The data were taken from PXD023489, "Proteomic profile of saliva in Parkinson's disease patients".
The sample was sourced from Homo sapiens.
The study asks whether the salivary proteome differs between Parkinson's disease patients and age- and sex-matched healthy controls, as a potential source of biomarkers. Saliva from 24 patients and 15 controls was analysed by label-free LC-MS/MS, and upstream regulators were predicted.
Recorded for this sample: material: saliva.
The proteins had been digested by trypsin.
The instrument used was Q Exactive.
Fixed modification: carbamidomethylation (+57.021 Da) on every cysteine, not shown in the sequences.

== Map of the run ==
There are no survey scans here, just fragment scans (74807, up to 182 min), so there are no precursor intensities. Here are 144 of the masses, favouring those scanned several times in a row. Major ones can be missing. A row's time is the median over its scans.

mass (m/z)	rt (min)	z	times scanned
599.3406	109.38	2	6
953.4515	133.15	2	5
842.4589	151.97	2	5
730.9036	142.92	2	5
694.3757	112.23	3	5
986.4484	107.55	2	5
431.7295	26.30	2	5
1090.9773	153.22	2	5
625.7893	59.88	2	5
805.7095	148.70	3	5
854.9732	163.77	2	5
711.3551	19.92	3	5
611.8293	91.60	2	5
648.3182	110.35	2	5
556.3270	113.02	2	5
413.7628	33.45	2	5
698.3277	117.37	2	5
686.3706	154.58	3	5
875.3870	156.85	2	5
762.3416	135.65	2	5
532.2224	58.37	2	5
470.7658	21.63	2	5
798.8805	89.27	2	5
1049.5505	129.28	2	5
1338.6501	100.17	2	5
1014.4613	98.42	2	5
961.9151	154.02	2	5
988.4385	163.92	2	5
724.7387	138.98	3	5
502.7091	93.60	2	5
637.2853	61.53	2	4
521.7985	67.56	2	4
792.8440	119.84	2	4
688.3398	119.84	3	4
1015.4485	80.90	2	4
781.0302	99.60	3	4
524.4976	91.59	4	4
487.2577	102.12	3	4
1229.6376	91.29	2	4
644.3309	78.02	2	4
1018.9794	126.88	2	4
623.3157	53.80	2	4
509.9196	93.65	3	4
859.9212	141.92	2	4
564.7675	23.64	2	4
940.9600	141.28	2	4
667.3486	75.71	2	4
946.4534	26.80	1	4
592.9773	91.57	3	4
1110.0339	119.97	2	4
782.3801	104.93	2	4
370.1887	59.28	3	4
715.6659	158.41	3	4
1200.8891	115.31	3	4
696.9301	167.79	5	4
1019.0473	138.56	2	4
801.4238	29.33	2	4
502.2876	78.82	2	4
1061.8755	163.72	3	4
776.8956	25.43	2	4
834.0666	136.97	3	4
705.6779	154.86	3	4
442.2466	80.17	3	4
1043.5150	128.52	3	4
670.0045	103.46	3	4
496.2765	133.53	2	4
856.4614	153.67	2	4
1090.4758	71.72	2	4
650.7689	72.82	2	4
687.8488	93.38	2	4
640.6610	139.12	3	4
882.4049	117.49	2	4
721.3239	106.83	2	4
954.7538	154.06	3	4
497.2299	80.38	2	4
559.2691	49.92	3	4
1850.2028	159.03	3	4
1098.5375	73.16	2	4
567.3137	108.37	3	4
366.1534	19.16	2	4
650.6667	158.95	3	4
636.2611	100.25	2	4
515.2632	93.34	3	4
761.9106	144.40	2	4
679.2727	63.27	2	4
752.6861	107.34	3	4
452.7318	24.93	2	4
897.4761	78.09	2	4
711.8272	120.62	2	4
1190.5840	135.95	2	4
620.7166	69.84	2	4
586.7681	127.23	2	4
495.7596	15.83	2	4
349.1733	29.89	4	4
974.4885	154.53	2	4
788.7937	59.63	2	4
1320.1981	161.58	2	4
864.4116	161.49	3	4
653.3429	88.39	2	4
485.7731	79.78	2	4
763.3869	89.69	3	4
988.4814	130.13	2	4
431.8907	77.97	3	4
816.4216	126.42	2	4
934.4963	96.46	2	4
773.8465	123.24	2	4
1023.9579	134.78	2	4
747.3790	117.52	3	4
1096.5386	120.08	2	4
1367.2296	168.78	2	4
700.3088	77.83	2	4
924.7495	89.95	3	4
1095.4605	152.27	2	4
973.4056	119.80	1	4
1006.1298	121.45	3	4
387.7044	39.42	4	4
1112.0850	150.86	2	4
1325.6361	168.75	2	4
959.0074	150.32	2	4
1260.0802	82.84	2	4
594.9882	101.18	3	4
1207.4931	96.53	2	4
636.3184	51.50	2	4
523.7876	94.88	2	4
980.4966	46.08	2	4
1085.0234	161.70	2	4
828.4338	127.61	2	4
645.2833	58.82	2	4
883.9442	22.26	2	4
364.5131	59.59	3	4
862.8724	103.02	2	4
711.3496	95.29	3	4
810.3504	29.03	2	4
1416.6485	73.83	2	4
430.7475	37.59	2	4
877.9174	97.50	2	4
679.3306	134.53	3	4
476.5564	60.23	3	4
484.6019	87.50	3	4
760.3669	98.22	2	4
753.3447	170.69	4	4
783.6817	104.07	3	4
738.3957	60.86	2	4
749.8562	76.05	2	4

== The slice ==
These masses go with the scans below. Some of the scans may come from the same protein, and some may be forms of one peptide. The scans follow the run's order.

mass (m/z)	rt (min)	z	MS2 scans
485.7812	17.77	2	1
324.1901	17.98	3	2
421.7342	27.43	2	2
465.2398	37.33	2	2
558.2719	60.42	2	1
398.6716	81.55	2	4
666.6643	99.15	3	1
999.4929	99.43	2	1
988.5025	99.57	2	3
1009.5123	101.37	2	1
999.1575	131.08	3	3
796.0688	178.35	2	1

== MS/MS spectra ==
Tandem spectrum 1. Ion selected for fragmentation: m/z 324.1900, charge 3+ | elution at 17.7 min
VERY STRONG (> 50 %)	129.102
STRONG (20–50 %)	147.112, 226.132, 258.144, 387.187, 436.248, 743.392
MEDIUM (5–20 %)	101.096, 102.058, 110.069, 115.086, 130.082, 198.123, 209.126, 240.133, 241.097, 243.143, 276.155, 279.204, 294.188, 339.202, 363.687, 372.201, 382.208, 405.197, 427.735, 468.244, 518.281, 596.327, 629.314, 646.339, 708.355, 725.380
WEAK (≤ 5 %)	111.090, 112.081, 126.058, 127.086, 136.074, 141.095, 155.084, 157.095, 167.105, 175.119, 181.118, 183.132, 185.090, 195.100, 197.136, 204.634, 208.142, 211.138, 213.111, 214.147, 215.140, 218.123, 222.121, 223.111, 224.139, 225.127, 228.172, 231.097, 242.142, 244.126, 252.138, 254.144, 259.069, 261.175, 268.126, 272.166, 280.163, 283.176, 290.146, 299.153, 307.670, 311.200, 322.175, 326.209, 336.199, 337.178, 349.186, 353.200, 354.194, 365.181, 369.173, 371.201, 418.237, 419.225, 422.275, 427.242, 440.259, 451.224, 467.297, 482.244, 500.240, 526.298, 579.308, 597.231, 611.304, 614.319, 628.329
Peaks accounted for: 147.112 is y1, 276.155 is y2, 405.197 is y3, 518.281 is y4, 646.339 is y5, 743.392 is y6, 372.201 is y6 2+, 436.248 is y7 2+, 228.172 is b2, 129.102 is y1-H2O, 258.144 is y2-H2O, 387.187 is y3-H2O, 628.329 is y5-H2O, 629.314 is y5-NH3, 725.380 is y6-H2O, 363.687 is y6-NH3 2+, 427.242 is y7-H2O 2+, 427.735 is y7-NH3 2+, 339.202 is b6-H2O 2+, 467.297 is internal-KPQL, 468.244 is internal-PQLE
Sequence: VKPQLEEK
Confidence: 99%
Source protein: Cystatin-A (CSTA, P01040)

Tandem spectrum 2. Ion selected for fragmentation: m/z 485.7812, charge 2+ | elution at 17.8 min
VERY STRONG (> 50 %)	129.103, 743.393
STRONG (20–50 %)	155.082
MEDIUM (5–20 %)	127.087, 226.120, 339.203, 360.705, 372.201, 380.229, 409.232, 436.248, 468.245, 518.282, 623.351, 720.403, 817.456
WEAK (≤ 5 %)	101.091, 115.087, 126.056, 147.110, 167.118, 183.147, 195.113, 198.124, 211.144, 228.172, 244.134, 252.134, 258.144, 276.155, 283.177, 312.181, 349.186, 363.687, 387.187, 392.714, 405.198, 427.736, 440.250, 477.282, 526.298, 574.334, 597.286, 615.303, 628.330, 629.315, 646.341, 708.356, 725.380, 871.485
Same neutral mass as scan 1, at another charge and at about the same time. Shared peaks include that scan's b2, y2, y3, y4, y5, y6, y6 2+ and y7 2+.
Peaks accounted for: 276.155 is y2, 405.198 is y3, 518.282 is y4, 646.341 is y5, 743.393 is y6, 372.201 is y6 2+, 871.485 is y7, 436.248 is y7 2+, 228.172 is b2, 129.103 is y1-H2O, 258.144 is y2-H2O, 387.187 is y3-H2O, 628.330 is y5-H2O, 629.315 is y5-NH3, 725.380 is y6-H2O, 363.687 is y6-NH3 2+, 427.736 is y7-NH3 2+, 211.144 is b2-NH3, 339.203 is b6-H2O 2+, 468.245 is internal-PQLE, 597.286 is internal-PQLEE
Sequence: VKPQLEEK
Confidence: 99%
Source protein: Cystatin-A (CSTA, P01040)

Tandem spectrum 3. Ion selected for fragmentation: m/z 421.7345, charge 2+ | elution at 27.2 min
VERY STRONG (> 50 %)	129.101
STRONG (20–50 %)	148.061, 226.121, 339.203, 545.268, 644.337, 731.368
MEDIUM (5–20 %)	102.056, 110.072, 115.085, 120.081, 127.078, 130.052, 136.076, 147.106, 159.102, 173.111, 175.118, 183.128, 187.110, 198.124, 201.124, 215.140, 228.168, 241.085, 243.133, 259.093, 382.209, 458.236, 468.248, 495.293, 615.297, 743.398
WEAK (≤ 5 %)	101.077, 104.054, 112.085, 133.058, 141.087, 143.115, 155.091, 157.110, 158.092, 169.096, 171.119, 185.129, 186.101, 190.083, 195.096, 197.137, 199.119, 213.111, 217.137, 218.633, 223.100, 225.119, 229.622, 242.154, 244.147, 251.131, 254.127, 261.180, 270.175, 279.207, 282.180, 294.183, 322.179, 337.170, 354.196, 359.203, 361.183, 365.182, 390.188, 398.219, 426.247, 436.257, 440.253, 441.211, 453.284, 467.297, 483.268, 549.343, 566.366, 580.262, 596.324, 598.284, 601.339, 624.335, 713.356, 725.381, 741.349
Compared with scan 2, the neutral mass is about 128.09 Da lighter. Shared peaks include scan 2's b2. Moved by the same mass: scan 2's y2 to 148.061 (y1 here), y4 to 390.188 (y3 here), y6 to 615.297 (y5 here), y7 to 743.398 (y6 here).
Peaks accounted for: 148.061 is y1, 390.188 is y3, 615.297 is y5, 743.398 is y6, 228.168 is b2, 453.284 is b4, 566.366 is b5, 130.052 is y1-H2O, 259.093 is y2-H2O, 598.284 is y5-NH3, 725.381 is y6-H2O, 436.257 is b4-NH3, 218.633 is b4-NH3 2+, 549.343 is b5-NH3, 339.203 is b6-H2O 2+, 102.056 is Imm-E
Sequence: VKPQLEE
Confidence: 95%
Source protein: Cystatin-A (CSTA, P01040)

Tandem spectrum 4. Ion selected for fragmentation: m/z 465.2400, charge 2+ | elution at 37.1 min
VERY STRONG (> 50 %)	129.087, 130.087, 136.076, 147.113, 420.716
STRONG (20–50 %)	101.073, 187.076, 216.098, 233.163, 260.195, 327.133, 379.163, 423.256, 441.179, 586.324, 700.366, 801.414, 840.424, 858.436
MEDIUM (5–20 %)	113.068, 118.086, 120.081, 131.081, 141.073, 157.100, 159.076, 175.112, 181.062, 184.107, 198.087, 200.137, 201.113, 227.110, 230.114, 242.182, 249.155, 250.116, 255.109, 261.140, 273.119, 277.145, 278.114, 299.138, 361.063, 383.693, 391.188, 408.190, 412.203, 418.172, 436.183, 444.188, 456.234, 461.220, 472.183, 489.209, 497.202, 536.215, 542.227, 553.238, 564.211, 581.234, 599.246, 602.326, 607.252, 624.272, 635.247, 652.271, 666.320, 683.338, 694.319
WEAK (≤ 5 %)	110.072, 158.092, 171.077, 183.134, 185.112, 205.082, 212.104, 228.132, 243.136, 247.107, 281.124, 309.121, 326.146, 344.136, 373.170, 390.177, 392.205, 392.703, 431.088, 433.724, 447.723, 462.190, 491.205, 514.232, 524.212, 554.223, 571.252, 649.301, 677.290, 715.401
Peaks accounted for: 147.113 is y1, 260.195 is y2, 423.256 is y3, 586.324 is y4, 700.366 is y5, 801.414 is y6, 858.436 is y7, 230.114 is b3, 130.087 is y1-NH3, 683.338 is y5-NH3, 392.205 is y6-H2O 2+, 840.424 is y7-H2O, 420.716 is y7-H2O 2+, 212.104 is b3-H2O, 326.146 is b4-H2O, 327.133 is b4-NH3, 489.209 is b5-H2O, 652.271 is b6-H2O, 101.073 is a2, 456.234 is parent-H2O 2+, 131.081 is internal-GT-CO, 159.076 is internal-GT, 198.087 is internal-TN-H2O, 216.098 is internal-TN, 250.116 is internal-NY-CO, 255.109 is internal-GTN-H2O, 273.119 is internal-GTN, 278.114 is internal-NY, 379.163 is internal-TNY, 436.183 is internal-GTNY, 441.179 is internal-NYY, 542.227 is internal-TNYY, 136.076 is Imm-Y
Sequence: AGTNYYIK
Confidence: 99%
Source protein: Cystatin-A (CSTA, P01040)

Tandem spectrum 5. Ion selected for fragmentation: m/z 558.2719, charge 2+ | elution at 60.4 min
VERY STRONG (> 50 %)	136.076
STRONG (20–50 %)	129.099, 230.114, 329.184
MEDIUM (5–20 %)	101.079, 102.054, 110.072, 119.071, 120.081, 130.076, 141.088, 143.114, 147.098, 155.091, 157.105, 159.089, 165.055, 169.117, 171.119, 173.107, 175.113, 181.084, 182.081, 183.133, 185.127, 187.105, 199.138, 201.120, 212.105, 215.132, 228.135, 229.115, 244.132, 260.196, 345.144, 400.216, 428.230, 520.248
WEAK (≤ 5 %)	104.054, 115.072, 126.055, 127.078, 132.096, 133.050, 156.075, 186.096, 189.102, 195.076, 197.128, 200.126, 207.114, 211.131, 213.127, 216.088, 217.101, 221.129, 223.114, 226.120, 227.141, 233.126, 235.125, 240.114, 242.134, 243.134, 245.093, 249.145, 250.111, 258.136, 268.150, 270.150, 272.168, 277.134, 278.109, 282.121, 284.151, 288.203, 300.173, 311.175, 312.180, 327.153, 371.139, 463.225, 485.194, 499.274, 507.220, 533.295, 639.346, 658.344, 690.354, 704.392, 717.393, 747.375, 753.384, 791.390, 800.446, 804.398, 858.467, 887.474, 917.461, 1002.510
Peaks accounted for: 182.081 is y1, 345.144 is y2, 230.114 is b2, 329.184 is b3, 212.105 is b2-H2O, 311.175 is b3-H2O, 639.346 is b7-H2O, 753.384 is b8-H2O, 228.135 is internal-VAG, 136.076 is Imm-Y
Sequence: TQVVAGTNYY
Confidence: 40%
Source protein: Cystatin-A (CSTA, P01040), if the peptide is right

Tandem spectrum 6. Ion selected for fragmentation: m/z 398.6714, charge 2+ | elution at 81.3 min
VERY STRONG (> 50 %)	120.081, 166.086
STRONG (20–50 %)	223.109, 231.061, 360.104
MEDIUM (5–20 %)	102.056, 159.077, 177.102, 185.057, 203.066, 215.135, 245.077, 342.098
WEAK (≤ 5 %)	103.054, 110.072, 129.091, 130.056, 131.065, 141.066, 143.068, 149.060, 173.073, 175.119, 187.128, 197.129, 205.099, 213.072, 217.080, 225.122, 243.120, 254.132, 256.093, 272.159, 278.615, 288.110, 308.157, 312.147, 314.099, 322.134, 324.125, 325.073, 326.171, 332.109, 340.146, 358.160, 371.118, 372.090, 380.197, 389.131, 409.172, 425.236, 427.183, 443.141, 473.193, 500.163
Peaks accounted for: 166.086 is y1, 223.109 is y2, 231.061 is b2, 360.104 is b3, 473.193 is b4, 205.099 is y2-H2O, 203.066 is a2, 332.109 is a3, 141.066 is internal-TG-H2O, 159.077 is internal-TG, 245.077 is internal-DE, 272.159 is internal-LTG, 358.160 is internal-DEL, 102.056 is Imm-E, 120.081 is Imm-F
Sequence: DDELTGF
Confidence: 95%
Source protein: Cystatin-A (CSTA, P01040)

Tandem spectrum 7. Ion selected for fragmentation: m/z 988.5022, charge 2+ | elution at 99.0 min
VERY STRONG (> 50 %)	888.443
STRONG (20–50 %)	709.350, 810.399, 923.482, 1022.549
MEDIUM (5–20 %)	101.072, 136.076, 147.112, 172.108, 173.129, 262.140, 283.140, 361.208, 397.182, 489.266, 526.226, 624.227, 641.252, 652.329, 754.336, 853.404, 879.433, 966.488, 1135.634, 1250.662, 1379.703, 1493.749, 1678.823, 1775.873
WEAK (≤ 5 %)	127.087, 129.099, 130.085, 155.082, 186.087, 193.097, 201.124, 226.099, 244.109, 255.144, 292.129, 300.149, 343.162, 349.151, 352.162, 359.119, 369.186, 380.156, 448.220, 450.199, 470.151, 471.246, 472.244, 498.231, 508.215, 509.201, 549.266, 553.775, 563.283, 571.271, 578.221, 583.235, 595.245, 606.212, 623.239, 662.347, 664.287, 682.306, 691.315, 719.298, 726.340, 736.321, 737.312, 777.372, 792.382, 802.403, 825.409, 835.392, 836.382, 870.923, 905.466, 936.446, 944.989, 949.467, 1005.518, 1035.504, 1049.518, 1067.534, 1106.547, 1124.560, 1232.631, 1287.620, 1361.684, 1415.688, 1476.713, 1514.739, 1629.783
Peaks accounted for: 147.112 is y1, 262.140 is y2, 361.208 is y3, 489.266 is y4, 652.329 is y5, 709.350 is y6, 810.399 is y7, 923.482 is y8, 1022.549 is y9, 1135.634 is y10, 1250.662 is y11, 1379.703 is y12, 1493.749 is y13, 1678.823 is y15, 1775.873 is y16, 888.443 is y16 2+, 944.989 is y17 2+, 201.124 is b2, 726.340 is b7, 130.085 is y1-NH3, 472.244 is y4-NH3, 792.382 is y7-H2O, 905.466 is y8-H2O, 1005.518 is y9-NH3, 1361.684 is y12-H2O, 1476.713 is y13-NH3, 802.403 is y14-H2O 2+, 879.433 is y16-H2O 2+, 936.446 is b9-H2O, 1035.504 is b10-H2O, 173.129 is a2, 127.087 is internal-PG-CO, 155.082 is internal-PG, 186.087 is internal-GQ, 283.140 is internal-PGQ, 292.129 is internal-YQ, 343.162 is internal-QVD, 349.151 is internal-GYQ, 359.119 is internal-NED, 397.182 is internal-PGQN, 448.220 is internal-GYQV, 450.199 is internal-TGYQ, 526.226 is internal-PGQNE, 641.252 is internal-PGQNED, 101.072 is Imm-Q, 136.076 is Imm-Y
Sequence: SLPGQNEDLVLTGYQVDK
Confidence: 99%
Source protein: Cystatin-A (CSTA, P01040)

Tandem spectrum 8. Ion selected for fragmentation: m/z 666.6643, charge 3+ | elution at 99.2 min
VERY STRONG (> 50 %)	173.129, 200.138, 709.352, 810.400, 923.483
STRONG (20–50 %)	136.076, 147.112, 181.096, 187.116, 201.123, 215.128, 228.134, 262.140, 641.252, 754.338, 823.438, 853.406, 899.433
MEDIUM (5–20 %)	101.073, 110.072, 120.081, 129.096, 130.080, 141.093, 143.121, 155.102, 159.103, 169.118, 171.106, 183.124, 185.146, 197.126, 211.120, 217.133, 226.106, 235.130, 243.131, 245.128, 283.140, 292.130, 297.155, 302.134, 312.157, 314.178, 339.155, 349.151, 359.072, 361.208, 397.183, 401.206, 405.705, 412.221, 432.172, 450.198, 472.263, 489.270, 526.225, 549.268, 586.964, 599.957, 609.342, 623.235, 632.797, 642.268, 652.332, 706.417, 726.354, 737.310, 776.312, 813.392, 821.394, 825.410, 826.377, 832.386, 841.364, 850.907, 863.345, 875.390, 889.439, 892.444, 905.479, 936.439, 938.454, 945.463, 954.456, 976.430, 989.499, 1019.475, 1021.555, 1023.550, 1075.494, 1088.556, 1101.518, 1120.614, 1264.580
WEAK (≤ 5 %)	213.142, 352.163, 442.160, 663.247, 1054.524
Compared with scan 7, the neutral mass is about 21.98 Da heavier. Shared peaks include that scan's y1, y2, y3, y4, y5, y6, y7 and y8. Shifted by that mass, divided by the ion's charge: scan 7's y16 2+ to 899.433.
Peaks accounted for: 147.112 is y1, 262.140 is y2, 361.208 is y3, 489.270 is y4, 652.332 is y5, 709.352 is y6, 810.400 is y7, 405.705 is y7 2+, 923.483 is y8, 850.907 is y15 2+, 899.433 is y16 2+, 599.957 is y16 3+, 201.123 is b2, 726.354 is b7, 863.345 is b8, 976.430 is b9, 1075.494 is b10, 397.183 is y7-NH3 2+, 905.479 is y8-H2O, 813.392 is y14-H2O 2+, 173.129 is a2, 283.140 is internal-PGQ, 349.151 is internal-GYQ, 450.198 is internal-TGYQ, 526.225 is internal-PGQNE, 136.076 is Imm-Y
Sequence: SLPGQNEDLVLTGYQVDK with a sodium ion in place of a proton (+21.982 Da); the site is not settled
Confidence: 90%
Source protein: Cystatin-A (CSTA, P01040)

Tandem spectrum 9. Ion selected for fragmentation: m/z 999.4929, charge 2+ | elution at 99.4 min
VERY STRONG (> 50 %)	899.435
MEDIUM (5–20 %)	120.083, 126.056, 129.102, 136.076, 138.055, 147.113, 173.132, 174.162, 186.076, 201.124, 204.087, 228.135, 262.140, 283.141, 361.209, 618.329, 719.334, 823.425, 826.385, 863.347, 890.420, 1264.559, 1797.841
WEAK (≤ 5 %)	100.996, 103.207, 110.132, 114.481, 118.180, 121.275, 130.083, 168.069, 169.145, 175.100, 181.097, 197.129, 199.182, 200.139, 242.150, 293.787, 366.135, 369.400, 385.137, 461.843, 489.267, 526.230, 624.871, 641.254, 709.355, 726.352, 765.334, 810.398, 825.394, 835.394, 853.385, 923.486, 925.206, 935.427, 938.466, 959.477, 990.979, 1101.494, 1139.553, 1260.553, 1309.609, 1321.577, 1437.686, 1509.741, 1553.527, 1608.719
The same neutral mass as scan 8, at another charge and at about the same time. The peaks in common include scan 8's y1, y2, y3, y4, y6, y7, y8 and y16 2+.
Peaks accounted for: 147.113 is y1, 262.140 is y2, 361.209 is y3, 489.267 is y4, 709.355 is y6, 810.398 is y7, 923.486 is y8, 1797.841 is y16, 899.435 is y16 2+, 201.124 is b2, 726.352 is b7, 863.347 is b8, 1509.741 is b14, 129.102 is y1-H2O, 890.420 is y16-H2O 2+, 990.979 is parent-NH3 2+, 200.139 is internal-QV-CO, 228.135 is internal-QV, 283.141 is internal-PGQ, 526.230 is internal-PGQNE, 136.076 is Imm-Y
Sequence: SLPGQNEDLVLTGYQVDK plus a sodium ion in place of a proton (+21.982 Da), site not determined
Confidence: 90%
Source protein: Cystatin-A (CSTA, P01040)

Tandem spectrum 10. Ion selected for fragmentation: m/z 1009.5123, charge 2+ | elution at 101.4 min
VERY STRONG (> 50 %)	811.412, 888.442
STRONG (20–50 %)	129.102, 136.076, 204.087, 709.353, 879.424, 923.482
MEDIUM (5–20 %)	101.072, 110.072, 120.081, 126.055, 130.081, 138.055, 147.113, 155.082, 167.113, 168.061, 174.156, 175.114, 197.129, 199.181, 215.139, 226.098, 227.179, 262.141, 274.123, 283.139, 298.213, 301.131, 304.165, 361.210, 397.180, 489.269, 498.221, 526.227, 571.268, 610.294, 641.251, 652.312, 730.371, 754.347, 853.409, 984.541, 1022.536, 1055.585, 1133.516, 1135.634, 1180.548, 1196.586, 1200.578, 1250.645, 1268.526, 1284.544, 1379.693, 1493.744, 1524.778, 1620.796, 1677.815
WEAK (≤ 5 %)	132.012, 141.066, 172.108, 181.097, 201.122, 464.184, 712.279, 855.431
Peaks accounted for: 147.113 is y1, 811.412 is y14 2+, 155.082 is b2, 283.139 is b3, 397.180 is b4, 526.227 is b5, 641.251 is b6, 754.347 is b7, 853.409 is b8, 879.424 is b16 2+, 129.102 is y1-H2O, 923.482 is y16-H2O 2+, 101.072 is Imm-Q, 136.076 is Imm-Y
Sequence: PGQNEDLVLTGYQVDKNK
Confidence: 99%
Source protein: Cystatin-A (CSTA, P01040)

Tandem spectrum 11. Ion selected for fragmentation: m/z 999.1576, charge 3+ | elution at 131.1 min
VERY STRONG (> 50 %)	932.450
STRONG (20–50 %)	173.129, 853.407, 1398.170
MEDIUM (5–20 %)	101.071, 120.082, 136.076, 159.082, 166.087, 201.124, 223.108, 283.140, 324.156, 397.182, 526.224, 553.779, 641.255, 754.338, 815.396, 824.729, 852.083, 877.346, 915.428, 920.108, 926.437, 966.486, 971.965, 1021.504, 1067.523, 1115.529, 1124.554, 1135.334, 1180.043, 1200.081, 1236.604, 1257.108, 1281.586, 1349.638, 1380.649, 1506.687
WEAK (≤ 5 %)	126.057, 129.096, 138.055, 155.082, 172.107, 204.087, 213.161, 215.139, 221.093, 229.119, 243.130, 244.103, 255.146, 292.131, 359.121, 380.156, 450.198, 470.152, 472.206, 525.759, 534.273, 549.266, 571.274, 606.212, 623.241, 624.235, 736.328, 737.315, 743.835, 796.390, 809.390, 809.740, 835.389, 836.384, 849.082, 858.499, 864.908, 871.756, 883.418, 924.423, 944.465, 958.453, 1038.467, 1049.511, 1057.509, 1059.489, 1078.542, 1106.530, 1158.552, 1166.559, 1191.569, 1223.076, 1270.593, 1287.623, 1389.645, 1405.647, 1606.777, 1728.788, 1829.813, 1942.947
Relative to scan 7, the neutral mass is about 1019.46 Da heavier. Shared peaks include that scan's b2. Moved by the same mass: that scan's y1 to 1166.559 (y10 here), y2 to 1281.586 (y11 here), y3 to 1380.649 (y12 here), y6 to 1728.788 (y15 here), y8 to 1942.947 (y17 here).
Peaks accounted for: 166.087 is y1, 223.108 is y2, 324.156 is y3, 924.423 is y8, 1038.467 is y9, 1166.559 is y10, 1281.586 is y11, 1380.649 is y12, 836.384 is y14 2+, 1728.788 is y15, 864.908 is y15 2+, 915.428 is y16 2+, 1942.947 is y17, 971.965 is y17 2+, 1021.504 is y18 2+, 1200.081 is y21 2+, 1257.108 is y22 2+, 1349.638 is y24 2+, 1398.170 is y25 2+, 932.450 is y25 3+, 201.124 is b2, 1191.569 is y21-NH3 2+, 1389.645 is y25-NH3 2+, 173.129 is a2, 283.140 is internal-PGQ, 359.121 is internal-NED, 397.182 is internal-PGQN, 450.198 is internal-TGYQ, 472.206 is internal-NEDL, 526.224 is internal-PGQNE, 101.071 is Imm-Q, 120.082 is Imm-F, 136.076 is Imm-Y
Sequence: SLPGQNEDLVLTGYQVDKNKDDELTGF
Confidence: 99%
Source protein: Cystatin-A (CSTA, P01040)

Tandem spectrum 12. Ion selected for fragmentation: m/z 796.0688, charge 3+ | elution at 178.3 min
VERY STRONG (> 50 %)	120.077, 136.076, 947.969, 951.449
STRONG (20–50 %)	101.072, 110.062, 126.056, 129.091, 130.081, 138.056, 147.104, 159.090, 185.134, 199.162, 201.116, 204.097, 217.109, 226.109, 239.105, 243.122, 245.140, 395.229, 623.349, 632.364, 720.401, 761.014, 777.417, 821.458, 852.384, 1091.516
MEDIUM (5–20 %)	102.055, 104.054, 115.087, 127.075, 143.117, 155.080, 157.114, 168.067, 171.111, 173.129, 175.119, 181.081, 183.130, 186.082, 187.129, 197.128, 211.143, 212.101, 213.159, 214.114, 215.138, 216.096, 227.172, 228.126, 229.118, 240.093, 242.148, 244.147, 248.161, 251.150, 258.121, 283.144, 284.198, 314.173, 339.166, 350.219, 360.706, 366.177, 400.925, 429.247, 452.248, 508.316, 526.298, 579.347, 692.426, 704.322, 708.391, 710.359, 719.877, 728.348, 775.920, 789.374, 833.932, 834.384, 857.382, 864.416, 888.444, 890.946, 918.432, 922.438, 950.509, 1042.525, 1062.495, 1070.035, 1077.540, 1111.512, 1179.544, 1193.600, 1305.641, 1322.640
Peaks accounted for: 248.161 is y2, 395.229 is y3, 508.316 is y4, 579.347 is y5, 708.391 is y6, 950.509 is y8, 1322.640 is y11, 251.150 is b2, 366.177 is b3, 852.384 is b8, 951.449 is b9, 1179.544 is b11, 1070.035 is b19 2+, 1305.641 is y11-NH3, 888.444 is y16-H2O 2+, 834.384 is b8-H2O, 1111.512 is b20-H2O 2+, 101.072 is Imm-Q, 102.055 is Imm-E
Sequence: LHDINSDGVLDEQELEALFTK
Confidence: 90%
Source protein: Nucleobindin-1 (NUCB1, Q02818)

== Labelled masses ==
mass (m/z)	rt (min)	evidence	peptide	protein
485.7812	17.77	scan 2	VKPQLEEK	CSTA
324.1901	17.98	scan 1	VKPQLEEK	CSTA
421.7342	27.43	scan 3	VKPQLEE	CSTA
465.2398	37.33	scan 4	AGTNYYIK	CSTA
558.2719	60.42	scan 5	TQVVAGTNYY (only a guess)	CSTA, if the peptide is right
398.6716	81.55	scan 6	DDELTGF	CSTA
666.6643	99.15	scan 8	SLPGQNEDLVLTGYQVDK plus a sodium ion in place of a proton (+21.982 Da), site not determined	CSTA
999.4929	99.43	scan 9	SLPGQNEDLVLTGYQVDK and a sodium ion in place of a proton (+21.982 Da), position not fixed by the fragments	CSTA
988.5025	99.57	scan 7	SLPGQNEDLVLTGYQVDK	CSTA
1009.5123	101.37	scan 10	PGQNEDLVLTGYQVDKNK	CSTA
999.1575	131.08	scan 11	SLPGQNEDLVLTGYQVDKNKDDELTGF	CSTA
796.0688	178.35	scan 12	LHDINSDGVLDEQELEALFTK	NUCB1

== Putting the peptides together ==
- Scans 1, 2, 3, 4, 6, 7, 8, 9, 10 and 11: 7 peptides of Cystatin-A (CSTA, P01040). These scans cover residues 23-30, 49-56 and 72-98 of its 98 residues. Scan 5 may belong here too.